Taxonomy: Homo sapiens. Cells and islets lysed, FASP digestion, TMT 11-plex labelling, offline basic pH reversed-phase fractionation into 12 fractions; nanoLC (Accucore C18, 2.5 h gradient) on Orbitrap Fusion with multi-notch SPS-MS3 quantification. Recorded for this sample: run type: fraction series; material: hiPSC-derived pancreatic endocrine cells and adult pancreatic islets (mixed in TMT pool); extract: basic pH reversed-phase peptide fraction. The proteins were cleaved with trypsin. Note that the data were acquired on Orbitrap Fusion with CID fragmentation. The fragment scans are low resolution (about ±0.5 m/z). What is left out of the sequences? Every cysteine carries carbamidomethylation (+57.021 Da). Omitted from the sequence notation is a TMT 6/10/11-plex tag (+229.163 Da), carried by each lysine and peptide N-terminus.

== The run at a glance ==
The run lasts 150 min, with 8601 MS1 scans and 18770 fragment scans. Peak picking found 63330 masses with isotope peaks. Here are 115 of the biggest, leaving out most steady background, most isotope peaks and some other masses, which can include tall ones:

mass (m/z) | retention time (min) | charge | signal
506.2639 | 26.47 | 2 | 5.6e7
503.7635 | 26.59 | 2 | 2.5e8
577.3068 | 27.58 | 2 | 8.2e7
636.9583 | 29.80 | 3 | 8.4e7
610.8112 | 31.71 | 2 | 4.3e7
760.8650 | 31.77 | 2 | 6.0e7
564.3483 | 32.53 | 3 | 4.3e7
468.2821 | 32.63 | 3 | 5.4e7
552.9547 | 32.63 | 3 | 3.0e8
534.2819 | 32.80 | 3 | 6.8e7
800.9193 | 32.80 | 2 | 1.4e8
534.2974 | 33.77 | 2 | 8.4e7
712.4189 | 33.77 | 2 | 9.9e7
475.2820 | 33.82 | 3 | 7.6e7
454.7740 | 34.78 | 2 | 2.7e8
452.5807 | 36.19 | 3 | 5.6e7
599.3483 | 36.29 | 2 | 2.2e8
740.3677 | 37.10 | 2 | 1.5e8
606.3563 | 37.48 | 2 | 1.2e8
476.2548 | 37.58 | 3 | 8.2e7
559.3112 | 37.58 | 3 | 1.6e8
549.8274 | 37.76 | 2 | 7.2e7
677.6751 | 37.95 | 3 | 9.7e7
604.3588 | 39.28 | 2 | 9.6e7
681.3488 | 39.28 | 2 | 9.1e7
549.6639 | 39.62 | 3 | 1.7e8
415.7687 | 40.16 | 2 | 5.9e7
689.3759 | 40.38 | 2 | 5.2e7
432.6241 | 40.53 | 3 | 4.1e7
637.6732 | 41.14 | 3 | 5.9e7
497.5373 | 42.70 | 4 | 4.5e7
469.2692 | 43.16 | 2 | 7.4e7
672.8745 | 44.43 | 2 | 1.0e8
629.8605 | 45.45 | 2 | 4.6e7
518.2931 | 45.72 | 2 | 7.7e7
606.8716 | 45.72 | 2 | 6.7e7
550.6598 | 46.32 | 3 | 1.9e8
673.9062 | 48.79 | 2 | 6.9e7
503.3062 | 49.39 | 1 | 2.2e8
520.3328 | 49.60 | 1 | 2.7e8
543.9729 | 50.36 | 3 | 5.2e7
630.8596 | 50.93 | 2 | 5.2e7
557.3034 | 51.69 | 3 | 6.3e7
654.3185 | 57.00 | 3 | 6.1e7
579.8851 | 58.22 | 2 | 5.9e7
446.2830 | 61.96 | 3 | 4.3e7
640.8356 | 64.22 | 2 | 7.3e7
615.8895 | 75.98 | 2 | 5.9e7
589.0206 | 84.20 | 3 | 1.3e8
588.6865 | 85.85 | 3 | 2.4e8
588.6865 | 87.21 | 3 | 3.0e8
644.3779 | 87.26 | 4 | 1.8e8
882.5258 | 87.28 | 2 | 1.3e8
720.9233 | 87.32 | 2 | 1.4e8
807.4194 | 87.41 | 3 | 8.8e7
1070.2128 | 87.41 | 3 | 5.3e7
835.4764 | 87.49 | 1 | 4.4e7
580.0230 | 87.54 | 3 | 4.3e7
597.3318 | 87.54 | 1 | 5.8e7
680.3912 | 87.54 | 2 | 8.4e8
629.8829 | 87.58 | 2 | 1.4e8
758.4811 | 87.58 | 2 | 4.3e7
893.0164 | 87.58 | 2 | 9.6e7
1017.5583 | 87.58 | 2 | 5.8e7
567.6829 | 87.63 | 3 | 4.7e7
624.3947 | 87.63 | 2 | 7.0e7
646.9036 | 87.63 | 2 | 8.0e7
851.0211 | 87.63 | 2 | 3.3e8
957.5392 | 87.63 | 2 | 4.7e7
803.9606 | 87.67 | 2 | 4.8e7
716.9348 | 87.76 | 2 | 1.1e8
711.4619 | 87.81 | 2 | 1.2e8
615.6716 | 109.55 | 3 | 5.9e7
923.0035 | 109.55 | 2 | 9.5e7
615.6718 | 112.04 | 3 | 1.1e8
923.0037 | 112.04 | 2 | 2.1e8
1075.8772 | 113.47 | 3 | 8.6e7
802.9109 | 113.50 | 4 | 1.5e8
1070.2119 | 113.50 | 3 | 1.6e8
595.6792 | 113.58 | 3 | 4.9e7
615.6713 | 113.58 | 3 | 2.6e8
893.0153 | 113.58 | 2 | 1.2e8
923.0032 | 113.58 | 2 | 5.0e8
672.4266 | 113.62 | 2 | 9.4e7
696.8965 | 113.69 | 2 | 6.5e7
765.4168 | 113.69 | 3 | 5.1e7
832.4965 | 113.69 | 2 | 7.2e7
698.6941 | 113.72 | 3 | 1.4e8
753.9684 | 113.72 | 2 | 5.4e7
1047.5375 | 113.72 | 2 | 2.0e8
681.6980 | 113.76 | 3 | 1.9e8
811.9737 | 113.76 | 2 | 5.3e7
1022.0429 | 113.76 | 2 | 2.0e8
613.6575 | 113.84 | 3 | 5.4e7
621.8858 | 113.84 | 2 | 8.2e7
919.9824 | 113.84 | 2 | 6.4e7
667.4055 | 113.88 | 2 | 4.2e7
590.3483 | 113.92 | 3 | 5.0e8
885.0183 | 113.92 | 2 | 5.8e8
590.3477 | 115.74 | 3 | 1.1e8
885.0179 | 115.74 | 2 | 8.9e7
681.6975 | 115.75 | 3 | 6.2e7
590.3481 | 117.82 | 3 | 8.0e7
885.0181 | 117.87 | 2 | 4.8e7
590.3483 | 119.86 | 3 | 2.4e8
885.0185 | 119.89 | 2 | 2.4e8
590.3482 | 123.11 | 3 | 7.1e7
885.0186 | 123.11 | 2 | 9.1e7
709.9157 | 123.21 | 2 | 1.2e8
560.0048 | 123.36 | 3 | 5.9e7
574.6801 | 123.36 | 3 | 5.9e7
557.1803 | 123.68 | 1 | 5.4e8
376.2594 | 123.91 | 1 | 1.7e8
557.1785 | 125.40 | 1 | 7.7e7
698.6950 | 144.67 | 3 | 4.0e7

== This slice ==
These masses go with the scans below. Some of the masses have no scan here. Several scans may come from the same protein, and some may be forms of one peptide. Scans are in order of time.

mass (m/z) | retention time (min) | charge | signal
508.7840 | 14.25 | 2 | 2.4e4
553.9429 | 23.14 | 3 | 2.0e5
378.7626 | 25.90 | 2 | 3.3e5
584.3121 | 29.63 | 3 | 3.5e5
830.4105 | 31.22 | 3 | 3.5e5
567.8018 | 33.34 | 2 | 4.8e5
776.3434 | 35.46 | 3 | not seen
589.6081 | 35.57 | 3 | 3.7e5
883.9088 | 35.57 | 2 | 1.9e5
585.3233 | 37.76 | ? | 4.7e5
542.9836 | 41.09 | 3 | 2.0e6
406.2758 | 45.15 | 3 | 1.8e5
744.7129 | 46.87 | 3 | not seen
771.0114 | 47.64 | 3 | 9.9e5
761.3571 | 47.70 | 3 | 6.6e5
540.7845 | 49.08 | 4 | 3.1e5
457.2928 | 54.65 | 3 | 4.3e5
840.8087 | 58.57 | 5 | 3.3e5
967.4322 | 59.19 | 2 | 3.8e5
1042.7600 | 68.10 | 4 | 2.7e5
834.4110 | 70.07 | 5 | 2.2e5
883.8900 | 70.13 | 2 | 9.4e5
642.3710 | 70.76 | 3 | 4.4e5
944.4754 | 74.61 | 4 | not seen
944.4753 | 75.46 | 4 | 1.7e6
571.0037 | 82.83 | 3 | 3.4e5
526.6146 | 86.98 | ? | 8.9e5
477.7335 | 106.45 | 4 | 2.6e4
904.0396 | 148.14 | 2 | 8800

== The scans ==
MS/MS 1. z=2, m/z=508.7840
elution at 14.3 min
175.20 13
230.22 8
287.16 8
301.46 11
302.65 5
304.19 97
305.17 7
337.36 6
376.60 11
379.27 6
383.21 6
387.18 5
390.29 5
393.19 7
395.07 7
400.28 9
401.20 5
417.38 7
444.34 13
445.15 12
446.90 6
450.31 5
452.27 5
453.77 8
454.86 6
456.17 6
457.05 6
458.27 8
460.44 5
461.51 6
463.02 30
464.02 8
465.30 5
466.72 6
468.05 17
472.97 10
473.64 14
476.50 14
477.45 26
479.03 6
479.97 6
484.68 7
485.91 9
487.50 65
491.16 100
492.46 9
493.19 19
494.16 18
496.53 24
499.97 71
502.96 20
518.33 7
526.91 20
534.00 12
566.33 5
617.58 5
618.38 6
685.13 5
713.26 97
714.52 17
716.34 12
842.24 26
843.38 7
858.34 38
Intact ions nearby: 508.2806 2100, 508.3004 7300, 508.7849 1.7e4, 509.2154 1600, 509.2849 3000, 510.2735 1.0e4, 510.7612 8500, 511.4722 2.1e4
Proposed sequence: AVSPEER
Probability correct: 85%
Next best: n/a
From: Aquaporin-8 (AQP8, O94778)
Assigned peaks: y1 at 175.20, y2 at 304.19, y6 at 716.34, b1 at 301.46, b2 at 400.28, b3 at 487.50, b5 at 713.26, y2-NH3 at 287.16, b4-H2O at 566.33, precursor-H2O++ at 499.97

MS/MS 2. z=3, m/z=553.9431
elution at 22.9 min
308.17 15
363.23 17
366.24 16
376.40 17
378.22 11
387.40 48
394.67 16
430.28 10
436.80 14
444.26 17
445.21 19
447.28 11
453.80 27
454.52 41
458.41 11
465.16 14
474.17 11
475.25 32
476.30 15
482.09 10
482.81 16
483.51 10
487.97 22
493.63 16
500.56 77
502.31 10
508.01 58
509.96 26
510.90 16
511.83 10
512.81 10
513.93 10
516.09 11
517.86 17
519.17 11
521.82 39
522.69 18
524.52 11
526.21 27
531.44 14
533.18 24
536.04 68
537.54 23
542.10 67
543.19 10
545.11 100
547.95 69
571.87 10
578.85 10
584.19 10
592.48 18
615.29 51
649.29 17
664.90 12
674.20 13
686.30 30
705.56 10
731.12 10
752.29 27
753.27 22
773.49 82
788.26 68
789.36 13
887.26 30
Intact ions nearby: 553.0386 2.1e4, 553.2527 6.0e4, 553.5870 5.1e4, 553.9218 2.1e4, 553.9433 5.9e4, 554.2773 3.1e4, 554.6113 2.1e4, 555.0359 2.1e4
Proposed sequence: IDSEGGVSAN(+0.98)HTSR
Probability correct: 99%
Next best: n/a
From: Peroxisomal multifunctional enzyme type 2 (HSD17B4, P51659)
Assigned peaks: y3 at 363.23, y5 at 615.29, y6 at 686.30, y7 at 773.49, y7++ at 387.40, y8++ at 436.80, y9++ at 465.16, y10++ at 493.63, b3 at 545.11, b4 at 674.20, b6 at 788.26, b7++ at 444.26, b8++ at 487.97, b11++ at 649.29, a2 at 430.28, precursor-H2O+++ at 547.95, b6 isotope at 789.36

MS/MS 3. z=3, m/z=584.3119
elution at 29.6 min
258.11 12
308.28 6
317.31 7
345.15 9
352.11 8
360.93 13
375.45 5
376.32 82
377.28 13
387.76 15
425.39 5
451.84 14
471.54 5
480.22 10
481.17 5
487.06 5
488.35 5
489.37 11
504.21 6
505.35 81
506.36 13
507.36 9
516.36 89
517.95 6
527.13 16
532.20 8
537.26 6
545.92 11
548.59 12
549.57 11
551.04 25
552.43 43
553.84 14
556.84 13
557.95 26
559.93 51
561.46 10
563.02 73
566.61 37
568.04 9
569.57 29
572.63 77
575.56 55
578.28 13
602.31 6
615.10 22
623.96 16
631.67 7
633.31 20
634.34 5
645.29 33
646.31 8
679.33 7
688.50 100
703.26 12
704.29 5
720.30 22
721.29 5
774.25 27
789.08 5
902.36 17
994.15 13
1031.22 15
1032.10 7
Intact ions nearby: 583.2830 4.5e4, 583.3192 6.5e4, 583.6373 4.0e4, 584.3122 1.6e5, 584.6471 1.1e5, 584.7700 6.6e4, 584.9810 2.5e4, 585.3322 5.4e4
Proposed sequence: SQSIEQESQEK
Probability correct: 99%
Next best: n/a
From: Pre-mRNA-splicing factor 38B (PRPF38B, Q5VTL8)
Assigned peaks: y1 at 376.32, y2 at 505.35, y3 at 633.31, y4 at 720.30, y5++ at 425.39, y6++ at 489.37, y7++ at 553.84, b3 at 532.20, b4 at 645.29, b5 at 774.25, b5++ at 387.76, b6 at 902.36, b6++ at 451.84, b7++ at 516.36, b8++ at 559.93, b9++ at 623.96, b10++ at 688.50, y2-NH3 at 488.35, y4-NH3 at 703.26, b10-H2O++ at 679.33, a3 at 504.21, precursor-H2O+++ at 578.28, y1 isotope at 377.28, y2 isotope at 506.36, y3 isotope at 634.34, b4 isotope at 646.31, y4-NH3 isotope at 704.29, y4 isotope at 721.29

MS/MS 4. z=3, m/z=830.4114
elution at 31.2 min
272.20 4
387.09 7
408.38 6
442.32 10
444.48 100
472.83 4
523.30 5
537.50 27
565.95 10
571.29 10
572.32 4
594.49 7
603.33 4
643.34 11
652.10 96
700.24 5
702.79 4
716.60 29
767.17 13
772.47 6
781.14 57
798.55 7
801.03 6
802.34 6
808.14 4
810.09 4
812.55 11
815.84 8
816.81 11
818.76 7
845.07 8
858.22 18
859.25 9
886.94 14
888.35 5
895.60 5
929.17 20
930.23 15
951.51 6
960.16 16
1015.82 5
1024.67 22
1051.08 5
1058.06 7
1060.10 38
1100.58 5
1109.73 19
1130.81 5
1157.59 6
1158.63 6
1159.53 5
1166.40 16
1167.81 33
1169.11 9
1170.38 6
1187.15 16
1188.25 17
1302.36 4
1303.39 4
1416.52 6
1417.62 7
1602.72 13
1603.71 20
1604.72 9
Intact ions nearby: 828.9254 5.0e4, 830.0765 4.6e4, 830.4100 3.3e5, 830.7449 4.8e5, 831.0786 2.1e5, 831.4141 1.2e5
Proposed sequence: KANDGEGGDEEAGTEEAVPR
Probability correct: 99%
Next best: n/a
From: Cdc42 effector protein 4 (CDC42EP4, Q9H3Q1)
Assigned peaks: y4 at 442.32, y5 at 571.29, y6 at 700.24, y7 at 801.03, y8 at 858.22, y9 at 929.17, y14 at 1416.52, y16 at 1602.72, b4++ at 444.48, b5++ at 472.83, b6++ at 537.50, b7++ at 565.95, b10++ at 716.60, b11++ at 781.14, b12++ at 816.81, b15++ at 960.16, b16++ at 1024.67, b17++ at 1060.10, b18++ at 1109.73, y12++ or b9++ at 652.10, y11 or b8 at 1187.15, y5 isotope at 572.32, y14 isotope at 1417.62

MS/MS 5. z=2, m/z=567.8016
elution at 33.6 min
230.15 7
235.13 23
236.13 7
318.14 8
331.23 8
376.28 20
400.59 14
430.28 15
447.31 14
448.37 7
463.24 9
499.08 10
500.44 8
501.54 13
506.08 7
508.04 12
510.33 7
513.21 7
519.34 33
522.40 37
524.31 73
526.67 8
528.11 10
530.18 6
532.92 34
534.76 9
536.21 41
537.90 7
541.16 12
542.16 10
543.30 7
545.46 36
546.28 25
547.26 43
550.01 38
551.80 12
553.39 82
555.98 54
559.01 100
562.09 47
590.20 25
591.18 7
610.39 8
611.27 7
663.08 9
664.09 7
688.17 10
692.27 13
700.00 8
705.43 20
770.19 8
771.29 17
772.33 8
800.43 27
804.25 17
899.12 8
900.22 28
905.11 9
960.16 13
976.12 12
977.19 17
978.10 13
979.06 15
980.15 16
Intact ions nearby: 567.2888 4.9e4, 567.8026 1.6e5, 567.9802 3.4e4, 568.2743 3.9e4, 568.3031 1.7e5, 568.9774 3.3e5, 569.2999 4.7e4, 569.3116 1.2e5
Proposed sequence: TVCPLCR
Probability correct: 98%
Next best: n/a
From: Peroxisome assembly protein 12 (PEX12, O00623)
Assigned peaks: y4 at 545.46, y5 at 705.43, y6 at 804.25, b1 at 331.23, b2 at 430.28, b3 at 590.20, b5 at 800.43, y2-NH3 at 318.14, a3 at 562.09, precursor-H2O++ at 559.01, b3 isotope at 591.18

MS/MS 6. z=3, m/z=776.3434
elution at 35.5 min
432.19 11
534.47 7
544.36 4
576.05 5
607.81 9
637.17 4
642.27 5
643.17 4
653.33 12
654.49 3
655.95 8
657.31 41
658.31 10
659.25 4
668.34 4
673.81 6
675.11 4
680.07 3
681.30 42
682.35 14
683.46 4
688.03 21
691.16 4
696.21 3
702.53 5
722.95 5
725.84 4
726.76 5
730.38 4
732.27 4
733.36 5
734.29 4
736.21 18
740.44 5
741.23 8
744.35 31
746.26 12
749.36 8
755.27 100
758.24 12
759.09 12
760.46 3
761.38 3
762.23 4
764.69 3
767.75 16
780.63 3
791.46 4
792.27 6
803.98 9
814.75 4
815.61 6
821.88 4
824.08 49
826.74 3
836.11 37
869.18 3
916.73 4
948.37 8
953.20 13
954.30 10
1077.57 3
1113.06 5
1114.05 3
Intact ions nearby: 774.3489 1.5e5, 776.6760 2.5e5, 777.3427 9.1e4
Proposed sequence: AWGHPCEM(+15.99)CPAQPQPCR
Probability correct: 99%
Next best: n/a
From: Fibrillin-2 (FBN2, P35556)
Assigned peaks: y3 at 432.19, y5 at 657.31, y8 at 953.20, y13++ at 824.08, b3 at 544.36, b4 at 681.30, b8++ at 607.81, b9++ at 688.03, b10++ at 736.21, b12++ at 836.11, b14++ at 948.37, a4 at 653.33, y5 isotope at 658.31, b4 isotope at 682.35, y8 isotope at 954.30

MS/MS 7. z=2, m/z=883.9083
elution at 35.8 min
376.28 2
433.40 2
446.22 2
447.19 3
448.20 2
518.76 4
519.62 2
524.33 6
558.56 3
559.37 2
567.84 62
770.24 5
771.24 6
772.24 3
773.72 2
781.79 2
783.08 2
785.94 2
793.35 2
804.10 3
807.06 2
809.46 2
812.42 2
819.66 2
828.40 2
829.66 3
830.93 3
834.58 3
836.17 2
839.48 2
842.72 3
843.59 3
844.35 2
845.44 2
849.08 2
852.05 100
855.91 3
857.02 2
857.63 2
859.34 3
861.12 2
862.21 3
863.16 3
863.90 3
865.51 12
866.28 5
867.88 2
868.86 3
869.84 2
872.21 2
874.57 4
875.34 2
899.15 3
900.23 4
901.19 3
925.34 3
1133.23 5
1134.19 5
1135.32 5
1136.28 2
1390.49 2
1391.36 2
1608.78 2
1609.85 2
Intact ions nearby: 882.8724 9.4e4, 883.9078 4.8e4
Proposed sequence: M(+15.99)CCCTYNVGK
Probability correct: 90%
Next best: n/a
From: Fibrillin-2 (FBN2, P35556)
Assigned peaks: y1 at 376.28, y5 at 809.46, b4-H2O at 839.48

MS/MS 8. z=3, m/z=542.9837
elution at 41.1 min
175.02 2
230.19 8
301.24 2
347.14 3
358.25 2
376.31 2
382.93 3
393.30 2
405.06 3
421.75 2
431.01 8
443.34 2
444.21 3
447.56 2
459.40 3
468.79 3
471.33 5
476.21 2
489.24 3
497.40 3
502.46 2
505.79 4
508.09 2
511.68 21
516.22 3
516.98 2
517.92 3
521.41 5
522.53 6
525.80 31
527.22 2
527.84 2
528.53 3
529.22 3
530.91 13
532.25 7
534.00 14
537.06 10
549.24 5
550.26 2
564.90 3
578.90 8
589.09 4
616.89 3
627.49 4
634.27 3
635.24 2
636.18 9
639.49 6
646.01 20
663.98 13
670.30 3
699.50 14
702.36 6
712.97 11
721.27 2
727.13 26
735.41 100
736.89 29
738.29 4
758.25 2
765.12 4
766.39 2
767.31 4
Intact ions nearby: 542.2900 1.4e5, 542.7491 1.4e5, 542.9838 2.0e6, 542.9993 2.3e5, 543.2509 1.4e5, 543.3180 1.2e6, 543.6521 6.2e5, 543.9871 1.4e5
Proposed sequence: AGIYSKPGGYR
Probability correct: 99%
Next best: n/a
From: Guanylate-binding protein 1 (GBP1, P32455)
Assigned peaks: y1 at 175.02, y5 at 549.24, y10++ at 663.98, b1 at 301.24, b2 at 358.25, b3 at 471.33, b4 at 634.27, b5 at 721.27, b10++ at 727.13, b6-H2O++ at 530.91, precursor-H2O+++ at 537.06, y5 isotope at 550.26

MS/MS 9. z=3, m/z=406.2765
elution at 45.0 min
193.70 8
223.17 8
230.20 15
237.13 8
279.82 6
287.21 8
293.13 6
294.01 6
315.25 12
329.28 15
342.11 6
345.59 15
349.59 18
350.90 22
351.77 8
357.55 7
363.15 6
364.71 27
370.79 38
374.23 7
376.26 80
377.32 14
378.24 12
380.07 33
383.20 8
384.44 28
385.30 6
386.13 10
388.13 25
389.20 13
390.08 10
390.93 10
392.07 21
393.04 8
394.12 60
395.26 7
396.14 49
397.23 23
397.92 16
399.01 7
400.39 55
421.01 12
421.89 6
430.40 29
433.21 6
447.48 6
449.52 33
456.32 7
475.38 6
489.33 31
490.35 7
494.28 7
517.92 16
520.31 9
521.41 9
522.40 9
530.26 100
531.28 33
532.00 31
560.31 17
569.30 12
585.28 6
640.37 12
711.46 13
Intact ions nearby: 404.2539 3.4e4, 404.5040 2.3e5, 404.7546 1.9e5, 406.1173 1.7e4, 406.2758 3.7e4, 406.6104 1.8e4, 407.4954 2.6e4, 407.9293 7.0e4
Proposed sequence: RSLAALK
Probability correct: 99%
Next best: n/a
From: WD repeat-containing protein 7 (WDR7, Q9Y4E6)
Assigned peaks: y1 at 376.26, y2 at 489.33, y3 at 560.31, b1 at 386.13, b1++ at 193.70, b2++ at 237.13, b4++ at 329.28, b5++ at 364.71, b2-NH3 at 456.32, b3-NH3 at 569.30, precursor-H2O+++ at 400.39, y1 isotope at 377.32, y2 isotope at 490.35

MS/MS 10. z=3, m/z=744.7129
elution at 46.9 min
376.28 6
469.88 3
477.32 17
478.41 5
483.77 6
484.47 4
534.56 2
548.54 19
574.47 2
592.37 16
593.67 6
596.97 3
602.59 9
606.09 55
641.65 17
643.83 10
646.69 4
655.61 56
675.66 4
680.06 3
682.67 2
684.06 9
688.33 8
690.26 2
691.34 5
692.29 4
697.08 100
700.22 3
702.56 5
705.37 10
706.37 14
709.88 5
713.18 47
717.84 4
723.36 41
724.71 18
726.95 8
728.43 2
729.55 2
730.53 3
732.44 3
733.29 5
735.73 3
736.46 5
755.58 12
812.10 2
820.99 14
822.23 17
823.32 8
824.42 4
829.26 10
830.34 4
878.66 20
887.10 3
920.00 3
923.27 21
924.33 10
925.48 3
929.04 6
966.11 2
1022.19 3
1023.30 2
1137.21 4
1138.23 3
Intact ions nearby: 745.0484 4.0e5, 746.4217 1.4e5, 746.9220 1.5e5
Proposed sequence: QGSPTEHEDVTVMDTK
Probability correct: 99%
Next best: n/a
From: Inositol 1,4,5-trisphosphate-gated calcium channel ITPR2 (ITPR2, Q14571)
Assigned peaks: y1 at 376.28, y2 at 477.32, y3 at 592.37, y4 at 723.36, y5 at 822.23, y6 at 923.27, b5 at 700.22, b6 at 829.26, b8++ at 548.54, b9++ at 606.09, b10++ at 655.61, b12++ at 755.58, b13++ at 820.99, b14++ at 878.66, y4-H2O at 705.37, b11-H2O++ at 697.08, y2 isotope at 478.41, y5 isotope at 823.32, b6 isotope at 830.34, y6 isotope at 924.33

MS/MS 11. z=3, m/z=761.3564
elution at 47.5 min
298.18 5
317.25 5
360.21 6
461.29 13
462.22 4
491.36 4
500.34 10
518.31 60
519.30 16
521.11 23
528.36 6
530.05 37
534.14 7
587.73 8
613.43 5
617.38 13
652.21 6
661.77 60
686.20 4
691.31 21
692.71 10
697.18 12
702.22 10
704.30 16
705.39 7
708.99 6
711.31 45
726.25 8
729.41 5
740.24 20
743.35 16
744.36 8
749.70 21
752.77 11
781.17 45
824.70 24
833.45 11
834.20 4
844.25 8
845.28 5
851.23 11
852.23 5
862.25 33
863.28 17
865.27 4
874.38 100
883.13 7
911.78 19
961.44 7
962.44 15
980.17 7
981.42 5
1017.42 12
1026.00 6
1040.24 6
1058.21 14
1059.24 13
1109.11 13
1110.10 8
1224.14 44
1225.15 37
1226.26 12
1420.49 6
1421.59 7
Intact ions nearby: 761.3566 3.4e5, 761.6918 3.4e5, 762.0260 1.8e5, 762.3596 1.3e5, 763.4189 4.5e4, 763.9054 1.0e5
Proposed sequence: SPNYCEEDPVTGSVGTQGR
Probability correct: 99%
Next best: n/a
From: Protein Wnt-7a (WNT7A, O00755)
Assigned peaks: y3 at 360.21, y4 at 461.29, y5 at 518.31, y6 at 617.38, y7 at 704.30, y9 at 862.25, y10 at 961.44, y11++ at 530.05, b1 at 317.25, b3 at 528.36, b4 at 691.31, b5 at 851.23, b6 at 980.17, b9++ at 661.77, b10 at 1420.49, b10++ at 711.31, b14++ at 883.13, b15++ at 911.78, b17++ at 1026.00, y7-H2O at 686.20, y8-H2O at 743.35, b12-H2O++ at 781.17, a3 or y5-H2O at 500.34, b13++ or b5-H2O at 833.45, y4 isotope at 462.22, y5 isotope at 519.30, y7 isotope at 705.39, y8-H2O isotope at 744.36, b5 isotope at 852.23, y9 isotope at 863.28, b10 isotope at 1421.59

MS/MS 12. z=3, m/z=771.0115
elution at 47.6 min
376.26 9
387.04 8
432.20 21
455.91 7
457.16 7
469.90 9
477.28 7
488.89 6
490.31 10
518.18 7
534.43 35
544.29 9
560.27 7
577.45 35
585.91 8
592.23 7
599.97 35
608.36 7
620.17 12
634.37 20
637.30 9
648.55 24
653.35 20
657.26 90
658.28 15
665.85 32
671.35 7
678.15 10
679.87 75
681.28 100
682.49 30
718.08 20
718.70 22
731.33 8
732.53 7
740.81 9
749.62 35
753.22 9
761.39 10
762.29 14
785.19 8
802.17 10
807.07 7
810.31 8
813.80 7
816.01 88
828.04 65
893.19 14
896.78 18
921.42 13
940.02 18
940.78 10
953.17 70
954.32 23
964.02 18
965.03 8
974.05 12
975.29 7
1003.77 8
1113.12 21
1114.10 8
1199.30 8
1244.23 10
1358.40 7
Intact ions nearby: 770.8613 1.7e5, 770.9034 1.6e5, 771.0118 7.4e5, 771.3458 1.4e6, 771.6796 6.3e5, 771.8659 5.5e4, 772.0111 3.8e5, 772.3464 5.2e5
Against scan 6, this peptide measures about 16.00 Da lighter. Shared peaks include scan 6's b3, b4, y3, y5 and y8. Moved by the same mass, divided by the ion's charge: scan 6's b8++ to 599.97, b9++ to 679.87, b12++ to 828.04, y13++ to 816.01.
Proposed sequence: AWGHPCEMCPAQPQPCR
Probability correct: 99%
Next best: n/a
From: Fibrillin-2 (FBN2, P35556)
Assigned peaks: y3 at 432.20, y4 at 560.27, y5 at 657.26, y6 at 785.19, y8 at 953.17, y8++ at 477.28, y13++ at 816.01, b3 at 544.29, b4 at 681.28, b6++ at 469.90, b7++ at 534.43, b8++ at 599.97, b9 at 1358.40, b9++ at 679.87, b12++ at 828.04, a4 at 653.35, y5 isotope at 658.28, y8 isotope at 954.32

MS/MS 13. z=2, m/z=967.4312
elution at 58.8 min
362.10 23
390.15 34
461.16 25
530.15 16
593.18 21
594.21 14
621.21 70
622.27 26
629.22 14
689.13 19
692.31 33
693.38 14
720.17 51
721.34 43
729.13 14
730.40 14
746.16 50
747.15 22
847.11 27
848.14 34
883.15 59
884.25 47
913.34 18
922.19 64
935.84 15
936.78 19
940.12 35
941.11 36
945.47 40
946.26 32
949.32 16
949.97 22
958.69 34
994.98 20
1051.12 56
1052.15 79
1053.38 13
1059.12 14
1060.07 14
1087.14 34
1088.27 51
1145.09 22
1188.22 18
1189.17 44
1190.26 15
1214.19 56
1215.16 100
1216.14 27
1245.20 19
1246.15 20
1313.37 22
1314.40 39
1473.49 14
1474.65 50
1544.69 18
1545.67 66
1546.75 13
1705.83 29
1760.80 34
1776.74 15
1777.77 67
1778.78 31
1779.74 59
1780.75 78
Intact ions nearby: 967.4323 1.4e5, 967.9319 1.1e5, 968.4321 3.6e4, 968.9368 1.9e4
Proposed sequence: CACVYGFTGPQCER
Probability correct: 99%
Next best: n/a
From: Fibrillin-2 (FBN2, P35556)
Assigned peaks: y5 at 689.13, y6 at 746.16, y7 at 847.11, y9 at 1051.12, y10 at 1214.19, y11 at 1313.37, y12 at 1473.49, y13 at 1544.69, b1 at 390.15, b2 at 461.16, b3 at 621.21, b4 at 720.17, b5 at 883.15, b6 at 940.12, b7 at 1087.14, b8 at 1188.22, b9 at 1245.20, y6-NH3 at 729.13, b6-H2O at 922.19, a1 at 362.10, a3 at 593.18, b3 isotope at 622.27, y6 isotope at 747.15

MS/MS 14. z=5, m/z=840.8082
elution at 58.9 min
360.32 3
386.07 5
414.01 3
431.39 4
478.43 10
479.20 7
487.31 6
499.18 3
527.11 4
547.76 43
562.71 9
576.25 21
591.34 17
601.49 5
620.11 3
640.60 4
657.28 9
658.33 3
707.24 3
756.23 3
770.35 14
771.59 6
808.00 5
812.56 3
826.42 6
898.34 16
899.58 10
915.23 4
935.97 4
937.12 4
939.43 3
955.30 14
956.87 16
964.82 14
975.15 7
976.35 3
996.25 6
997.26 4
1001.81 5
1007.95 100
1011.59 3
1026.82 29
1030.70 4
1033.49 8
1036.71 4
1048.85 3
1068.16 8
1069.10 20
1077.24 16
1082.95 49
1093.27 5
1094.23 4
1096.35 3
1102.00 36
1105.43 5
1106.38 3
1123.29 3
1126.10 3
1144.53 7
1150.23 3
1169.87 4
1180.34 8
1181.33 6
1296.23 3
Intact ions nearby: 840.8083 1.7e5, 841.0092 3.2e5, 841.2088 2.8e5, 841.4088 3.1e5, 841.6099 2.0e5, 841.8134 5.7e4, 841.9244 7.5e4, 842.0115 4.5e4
Proposed sequence: AGEP(+15.99)GLQGPAGP(+15.99)P(+15.99)GEKGEP(+15.99)GDDGP(+15.99)SGAEGPP(+15.99)GPQGLAGQR
Probability correct: 30%
Next best: n/a
From: Collagen alpha-1(II) chain (COL2A1, P02458), if the peptide is right
Assigned peaks: y8 at 826.42, y11++ at 547.76, y12++ at 576.25, y24++ at 1126.10, y29+++ at 1007.95, y30+++ at 1026.82, y32+++ at 1082.95, y33+++ at 1102.00, b3 at 487.31, b5 at 657.28, b6 at 770.35, b7 at 898.34, b8 at 955.30, b8++ at 478.43, b11 at 1180.34, b10-H2O at 1105.43, b5 isotope at 658.33, b11 isotope at 1181.33

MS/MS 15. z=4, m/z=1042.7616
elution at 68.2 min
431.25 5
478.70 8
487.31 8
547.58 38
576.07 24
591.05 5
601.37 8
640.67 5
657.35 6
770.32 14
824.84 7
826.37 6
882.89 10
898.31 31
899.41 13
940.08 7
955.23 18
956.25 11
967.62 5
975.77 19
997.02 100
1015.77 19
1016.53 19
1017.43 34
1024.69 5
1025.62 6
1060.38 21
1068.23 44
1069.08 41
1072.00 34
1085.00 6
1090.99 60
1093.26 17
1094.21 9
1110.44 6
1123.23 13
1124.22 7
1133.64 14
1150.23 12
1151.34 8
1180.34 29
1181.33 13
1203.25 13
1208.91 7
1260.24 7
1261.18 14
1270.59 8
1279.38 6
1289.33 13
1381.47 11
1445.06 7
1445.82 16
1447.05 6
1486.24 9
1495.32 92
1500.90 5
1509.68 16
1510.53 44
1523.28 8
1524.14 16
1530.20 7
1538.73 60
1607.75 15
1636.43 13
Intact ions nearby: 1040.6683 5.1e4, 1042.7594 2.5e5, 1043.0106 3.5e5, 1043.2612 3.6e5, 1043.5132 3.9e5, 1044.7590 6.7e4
Proposed sequence: AGEP(+15.99)GLQGPAGPP(+15.99)GEKGEP(+15.99)GDDGPSGAEGPP(+15.99)GPQGLAGQR
Probability correct: 60%
Next best: n/a
From: Collagen alpha-1(II) chain (COL2A1, P02458), if the peptide is right
Assigned peaks: y4 at 431.25, y8 at 826.37, y11 at 1093.26, y11++ at 547.58, y12 at 1150.23, y13 at 1279.38, y18++ at 824.84, y20++ at 940.08, y22++ at 1024.69, y28++ at 1445.82, y29+++ at 997.02, y30++ at 1523.28, y32++ at 1607.75, y32+++ at 1072.00, y33+++ at 1090.99, y34+++ at 1133.64, b5 at 657.35, b6 at 770.32, b7 at 898.31, b8 at 955.23, b10 at 1123.23, b11 at 1180.34, b18++ at 1060.38, b21++ at 1203.25, b23++ at 1289.33, b27++ at 1445.06, b28++ at 1509.68, b29++ at 1538.73, y30+++ or y22-H2O++ at 1015.77, b7 isotope at 899.41, b8 isotope at 956.25, y11 isotope at 1094.21, b10 isotope at 1124.22, y12 isotope at 1151.34, b11 isotope at 1181.33

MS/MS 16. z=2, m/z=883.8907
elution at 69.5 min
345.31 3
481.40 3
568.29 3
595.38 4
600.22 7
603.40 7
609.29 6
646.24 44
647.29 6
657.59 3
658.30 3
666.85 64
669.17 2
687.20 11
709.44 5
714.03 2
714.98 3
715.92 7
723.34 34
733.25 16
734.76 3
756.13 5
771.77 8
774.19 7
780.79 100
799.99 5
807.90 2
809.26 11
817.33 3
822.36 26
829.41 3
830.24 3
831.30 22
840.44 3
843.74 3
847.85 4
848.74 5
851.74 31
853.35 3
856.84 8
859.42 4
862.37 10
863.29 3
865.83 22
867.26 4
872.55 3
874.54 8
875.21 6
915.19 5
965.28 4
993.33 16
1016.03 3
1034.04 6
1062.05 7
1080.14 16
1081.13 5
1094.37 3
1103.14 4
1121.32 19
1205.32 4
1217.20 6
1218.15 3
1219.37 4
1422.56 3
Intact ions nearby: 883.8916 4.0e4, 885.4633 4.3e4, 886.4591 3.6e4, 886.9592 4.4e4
Proposed sequence: DWDSPYSHDLDTS
Probability correct: 99%
Next best: n/a
From: 5'-3' exonuclease PLD3 (PLD3, Q8IV08)
Assigned peaks: y6 at 687.20, y7 at 774.19, y10 at 1121.32, y12 at 1422.56, b3 at 646.24, b4 at 733.25, b5 at 830.24, b6 at 993.33, b9++ at 666.85, b10++ at 723.34, b11++ at 780.79, b12++ at 831.30, y6-H2O at 669.17, y7-H2O at 756.13, b11-H2O++ at 771.77, b12-H2O++ at 822.36, b3 isotope at 647.29

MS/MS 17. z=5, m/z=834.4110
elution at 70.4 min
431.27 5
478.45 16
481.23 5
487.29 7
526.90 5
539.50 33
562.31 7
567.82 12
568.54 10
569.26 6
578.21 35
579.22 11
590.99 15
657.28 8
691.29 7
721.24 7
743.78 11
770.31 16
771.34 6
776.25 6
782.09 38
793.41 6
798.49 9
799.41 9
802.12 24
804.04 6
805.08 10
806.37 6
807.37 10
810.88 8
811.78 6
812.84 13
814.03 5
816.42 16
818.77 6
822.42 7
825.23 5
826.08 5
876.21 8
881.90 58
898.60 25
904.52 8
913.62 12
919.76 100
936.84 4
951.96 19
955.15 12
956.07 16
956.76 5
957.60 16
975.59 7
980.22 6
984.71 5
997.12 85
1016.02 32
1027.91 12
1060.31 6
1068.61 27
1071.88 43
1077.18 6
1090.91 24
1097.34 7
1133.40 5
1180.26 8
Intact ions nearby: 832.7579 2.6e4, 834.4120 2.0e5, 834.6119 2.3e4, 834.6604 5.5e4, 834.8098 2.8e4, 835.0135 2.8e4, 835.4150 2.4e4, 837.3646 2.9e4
Proposed sequence: AGEP(+15.99)GLQGPAGP(+15.99)P(+15.99)GEKGEP(+15.99)GDDGPSGAEGPPGPQGLAGQR
Probability correct: 25%
Next best: n/a
From: Collagen alpha-1(II) chain (COL2A1, P02458), if the peptide is right
Assigned peaks: y4 at 431.27, y11++ at 539.50, y12++ at 567.82, y29+++ at 997.12, y30+++ at 1016.02, y32+++ at 1071.88, y33+++ at 1090.91, b3 at 487.29, b5 at 657.28, b6 at 770.31, b16++ at 975.59, b18++ at 1068.61, b6 isotope at 771.34

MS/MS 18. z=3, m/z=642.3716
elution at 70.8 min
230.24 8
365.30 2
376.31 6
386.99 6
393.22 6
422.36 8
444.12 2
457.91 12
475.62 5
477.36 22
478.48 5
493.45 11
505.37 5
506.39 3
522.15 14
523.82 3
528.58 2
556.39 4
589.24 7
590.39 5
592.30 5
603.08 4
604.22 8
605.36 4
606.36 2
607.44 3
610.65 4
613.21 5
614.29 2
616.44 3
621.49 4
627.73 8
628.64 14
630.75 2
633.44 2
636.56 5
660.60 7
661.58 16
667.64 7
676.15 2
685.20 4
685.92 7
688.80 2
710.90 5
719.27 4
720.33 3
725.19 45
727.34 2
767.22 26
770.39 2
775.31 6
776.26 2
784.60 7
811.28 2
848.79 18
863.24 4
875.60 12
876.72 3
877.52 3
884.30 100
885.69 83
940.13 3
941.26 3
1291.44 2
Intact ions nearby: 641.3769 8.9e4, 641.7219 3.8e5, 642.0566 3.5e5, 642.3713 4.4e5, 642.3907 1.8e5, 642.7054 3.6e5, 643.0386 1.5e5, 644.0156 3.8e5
Proposed sequence: YYGSYLKDTK
Probability correct: 99%
Next best: n/a
From: Serine/threonine-protein kinase 24 (STK24, Q9Y6E0)
Assigned peaks: y1 at 376.31, y2 at 477.36, y3 at 592.30, y9++ at 767.22, b1 at 393.22, b2 at 556.39, b7++ at 667.64, b8++ at 725.19, a1 at 365.30, y2 isotope at 478.48

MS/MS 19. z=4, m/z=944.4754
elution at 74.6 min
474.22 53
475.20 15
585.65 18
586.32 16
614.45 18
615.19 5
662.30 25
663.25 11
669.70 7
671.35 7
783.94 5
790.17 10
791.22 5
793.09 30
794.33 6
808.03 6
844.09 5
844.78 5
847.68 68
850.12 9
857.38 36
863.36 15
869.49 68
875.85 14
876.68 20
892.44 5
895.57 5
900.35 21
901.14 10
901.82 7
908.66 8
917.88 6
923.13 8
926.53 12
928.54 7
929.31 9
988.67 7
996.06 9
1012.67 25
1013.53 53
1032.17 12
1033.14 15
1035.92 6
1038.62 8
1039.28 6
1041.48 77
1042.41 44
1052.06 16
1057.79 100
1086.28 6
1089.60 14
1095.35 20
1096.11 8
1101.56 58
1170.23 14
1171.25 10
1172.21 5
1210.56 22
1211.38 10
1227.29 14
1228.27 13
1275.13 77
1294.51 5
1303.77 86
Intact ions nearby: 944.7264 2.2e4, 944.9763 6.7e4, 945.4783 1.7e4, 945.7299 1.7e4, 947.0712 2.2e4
Proposed sequence: GLP(+15.99)GTP(+15.99)GTDGP(+15.99)KGASGPAGPP(+15.99)GAQGPP(+15.99)GLQGMP(+15.99)GER
Probability correct: 25%
Next best: GLP(+15.99)GTP(+15.99)GTDGP(+15.99)KGASGPAGPP(+15.99)GAQGP(+15.99)PGLQGMP(+15.99)GER (5%)
Positional isomers that this scan does not fully resolve.
From: Collagen alpha-1(II) chain (COL2A1, P02458), if the peptide is right
Assigned peaks for the first candidate: y4 at 474.22, y6 at 662.30, y7 at 790.17, y17++ at 847.68, y18++ at 875.85, y21++ at 988.67, y22++ at 1032.17, b5 at 671.35, b12++ at 793.09, b14++ at 857.38, b16++ at 929.31, b18++ at 1013.53, b19++ at 1041.48, y12++ or b11++ at 614.45, b23++ or y12-NH3 at 1210.56, y25++ or b24++ at 1275.13, y4 isotope at 475.20, y6 isotope at 663.25, y7 isotope at 791.22

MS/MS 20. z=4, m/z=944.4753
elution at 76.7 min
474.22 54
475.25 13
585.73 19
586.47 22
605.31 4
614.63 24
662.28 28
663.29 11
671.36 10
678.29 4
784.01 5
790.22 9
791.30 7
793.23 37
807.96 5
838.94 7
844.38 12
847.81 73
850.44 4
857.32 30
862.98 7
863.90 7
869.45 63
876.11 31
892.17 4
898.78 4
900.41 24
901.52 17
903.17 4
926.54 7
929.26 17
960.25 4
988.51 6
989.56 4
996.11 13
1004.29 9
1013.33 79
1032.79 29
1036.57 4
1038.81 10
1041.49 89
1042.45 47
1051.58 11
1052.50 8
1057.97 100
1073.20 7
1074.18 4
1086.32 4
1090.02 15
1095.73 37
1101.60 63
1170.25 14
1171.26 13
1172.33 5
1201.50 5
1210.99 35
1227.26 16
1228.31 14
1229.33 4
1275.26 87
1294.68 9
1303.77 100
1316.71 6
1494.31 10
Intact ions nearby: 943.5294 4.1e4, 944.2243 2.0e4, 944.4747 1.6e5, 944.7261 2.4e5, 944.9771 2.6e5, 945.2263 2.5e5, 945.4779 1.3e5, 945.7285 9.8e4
Proposed sequence: GLP(+15.99)GTP(+15.99)GTDGP(+15.99)KGASGPAGPP(+15.99)GAQGPP(+15.99)GLQGMP(+15.99)GER
Probability correct: 70%
Next best: n/a
From: Collagen alpha-1(II) chain (COL2A1, P02458), if the peptide is right
Assigned peaks: y4 at 474.22, y5 at 605.31, y6 at 662.28, y7 at 790.22, y11++ at 585.73, y13++ at 678.29, y18++ at 876.11, y21++ at 988.51, y24++ at 1095.73, b5 at 671.36, b12++ at 793.23, b14++ at 857.32, b15++ at 900.41, b16++ at 929.26, b18++ at 1013.33, b19++ at 1041.49, b20++ at 1090.02, b23++ at 1210.99, b18-H2O++ at 1004.29, b19-H2O++ at 1032.79, y12++ or b11++ at 614.63, y4 isotope at 475.25, y6 isotope at 663.29

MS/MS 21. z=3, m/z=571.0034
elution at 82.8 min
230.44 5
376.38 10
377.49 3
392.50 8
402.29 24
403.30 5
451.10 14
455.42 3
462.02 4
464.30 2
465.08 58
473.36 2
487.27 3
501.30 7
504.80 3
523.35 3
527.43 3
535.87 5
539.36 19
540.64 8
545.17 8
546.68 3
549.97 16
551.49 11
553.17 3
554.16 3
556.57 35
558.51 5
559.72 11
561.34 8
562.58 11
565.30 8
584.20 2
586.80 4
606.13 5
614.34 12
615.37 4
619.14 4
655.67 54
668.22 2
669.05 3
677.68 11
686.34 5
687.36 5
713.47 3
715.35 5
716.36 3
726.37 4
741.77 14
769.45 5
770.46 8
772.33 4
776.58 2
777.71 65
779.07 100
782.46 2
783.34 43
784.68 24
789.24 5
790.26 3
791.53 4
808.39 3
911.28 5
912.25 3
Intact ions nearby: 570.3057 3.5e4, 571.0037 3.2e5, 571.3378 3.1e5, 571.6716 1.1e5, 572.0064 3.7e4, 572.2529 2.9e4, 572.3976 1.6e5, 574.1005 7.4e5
Proposed sequence: GDVLTGRPFYK
Probability correct: 99%
Next best: n/a
From: Fibrillin-2 (FBN2, P35556)
Assigned peaks: y1 at 376.38, y2 at 539.36, y3 at 686.34, y4 at 783.34, y9++ at 655.67, b2 at 402.29, b3 at 501.30, b4 at 614.34, b5 at 715.35, b6 at 772.33, b7++ at 465.08, a3 at 473.36, y1 isotope at 377.49, b2 isotope at 403.30, b4 isotope at 615.37, b5 isotope at 716.36

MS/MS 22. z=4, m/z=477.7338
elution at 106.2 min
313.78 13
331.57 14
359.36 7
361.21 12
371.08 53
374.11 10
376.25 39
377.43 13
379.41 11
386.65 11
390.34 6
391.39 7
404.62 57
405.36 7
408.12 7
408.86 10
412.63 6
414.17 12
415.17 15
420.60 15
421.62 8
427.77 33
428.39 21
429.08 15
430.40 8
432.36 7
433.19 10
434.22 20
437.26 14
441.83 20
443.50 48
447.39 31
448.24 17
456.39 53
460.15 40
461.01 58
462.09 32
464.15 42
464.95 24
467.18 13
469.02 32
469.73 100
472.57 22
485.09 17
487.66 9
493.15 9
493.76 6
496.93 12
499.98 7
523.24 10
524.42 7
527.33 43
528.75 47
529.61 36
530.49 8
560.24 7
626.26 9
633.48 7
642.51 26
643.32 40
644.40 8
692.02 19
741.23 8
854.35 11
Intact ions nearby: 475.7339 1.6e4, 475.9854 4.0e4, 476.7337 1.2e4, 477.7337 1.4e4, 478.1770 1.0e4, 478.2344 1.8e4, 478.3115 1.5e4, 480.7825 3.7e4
Proposed sequence: no peptide assigned

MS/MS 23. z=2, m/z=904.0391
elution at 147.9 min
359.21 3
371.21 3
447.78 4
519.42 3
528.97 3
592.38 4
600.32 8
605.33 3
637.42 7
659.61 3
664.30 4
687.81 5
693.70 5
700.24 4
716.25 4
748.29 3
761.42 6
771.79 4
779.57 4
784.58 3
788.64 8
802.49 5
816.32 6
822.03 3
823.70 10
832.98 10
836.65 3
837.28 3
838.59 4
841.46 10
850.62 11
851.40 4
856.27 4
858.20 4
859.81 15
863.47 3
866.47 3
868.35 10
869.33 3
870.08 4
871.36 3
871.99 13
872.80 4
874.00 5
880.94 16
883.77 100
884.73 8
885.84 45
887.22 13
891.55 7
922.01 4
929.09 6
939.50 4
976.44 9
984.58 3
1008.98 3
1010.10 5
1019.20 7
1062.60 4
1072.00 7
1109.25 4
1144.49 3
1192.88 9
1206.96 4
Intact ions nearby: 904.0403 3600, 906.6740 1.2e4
Proposed sequence: no confident match

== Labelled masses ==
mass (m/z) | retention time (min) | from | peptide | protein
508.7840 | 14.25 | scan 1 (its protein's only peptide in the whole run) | AVSPEER | AQP8 (rests on one peptide)
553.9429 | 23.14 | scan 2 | IDSEGGVSAN(+0.98)HTSR | HSD17B4
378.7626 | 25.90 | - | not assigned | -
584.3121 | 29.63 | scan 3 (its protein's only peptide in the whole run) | SQSIEQESQEK | PRPF38B (rests on one peptide)
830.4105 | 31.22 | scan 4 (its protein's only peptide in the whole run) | KANDGEGGDEEAGTEEAVPR | CDC42EP4 (rests on one peptide)
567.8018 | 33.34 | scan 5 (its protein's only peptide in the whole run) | TVCPLCR | PEX12 (rests on one peptide)
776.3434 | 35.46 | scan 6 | AWGHPCEM(+15.99)CPAQPQPCR | FBN2
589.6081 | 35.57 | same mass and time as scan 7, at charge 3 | M(+15.99)CCCTYNVGK | FBN2
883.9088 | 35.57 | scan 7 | M(+15.99)CCCTYNVGK | FBN2
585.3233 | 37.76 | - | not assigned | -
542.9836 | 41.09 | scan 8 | AGIYSKPGGYR | GBP1
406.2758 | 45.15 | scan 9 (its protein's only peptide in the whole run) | RSLAALK | WDR7 (rests on one peptide)
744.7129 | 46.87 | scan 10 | QGSPTEHEDVTVMDTK | ITPR2
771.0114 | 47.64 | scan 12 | AWGHPCEMCPAQPQPCR | FBN2
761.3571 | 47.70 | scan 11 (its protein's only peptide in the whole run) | SPNYCEEDPVTGSVGTQGR | WNT7A (rests on one peptide)
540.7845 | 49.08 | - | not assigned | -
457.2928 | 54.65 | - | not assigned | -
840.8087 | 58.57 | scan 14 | AGEP(+15.99)GLQGPAGP(+15.99)P(+15.99)GEKGEP(+15.99)GDDGP(+15.99)SGAEGPP(+15.99)GPQGLAGQR (only a guess) | COL2A1, if the peptide is right
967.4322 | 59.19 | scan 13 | CACVYGFTGPQCER | FBN2
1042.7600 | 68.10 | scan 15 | AGEP(+15.99)GLQGPAGPP(+15.99)GEKGEP(+15.99)GDDGPSGAEGPP(+15.99)GPQGLAGQR (uncertain) | COL2A1, if the peptide is right
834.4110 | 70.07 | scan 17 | AGEP(+15.99)GLQGPAGP(+15.99)P(+15.99)GEKGEP(+15.99)GDDGPSGAEGPPGPQGLAGQR (only a guess) | COL2A1, if the peptide is right
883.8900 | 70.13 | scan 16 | DWDSPYSHDLDTS | PLD3
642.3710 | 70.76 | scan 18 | YYGSYLKDTK | STK24
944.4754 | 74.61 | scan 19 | GLP(+15.99)GTP(+15.99)GTDGP(+15.99)KGASGPAGPP(+15.99)GAQGPP(+15.99)GLQGMP(+15.99)GER (only a guess) | COL2A1, if the peptide is right
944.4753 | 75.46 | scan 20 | GLP(+15.99)GTP(+15.99)GTDGP(+15.99)KGASGPAGPP(+15.99)GAQGPP(+15.99)GLQGMP(+15.99)GER (uncertain) | COL2A1, if the peptide is right
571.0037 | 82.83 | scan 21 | GDVLTGRPFYK | FBN2
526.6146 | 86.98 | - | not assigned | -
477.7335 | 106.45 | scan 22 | not assigned | -
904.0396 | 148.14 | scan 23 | not assigned | -

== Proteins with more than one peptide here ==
- Scans 6, 7, 12, 13 and 21: 4 peptides of Fibrillin-2 (FBN2, P35556). These scans cover residues 196-209, 246-262, 1062-1072 and 1761-1770 of its 2912 residues.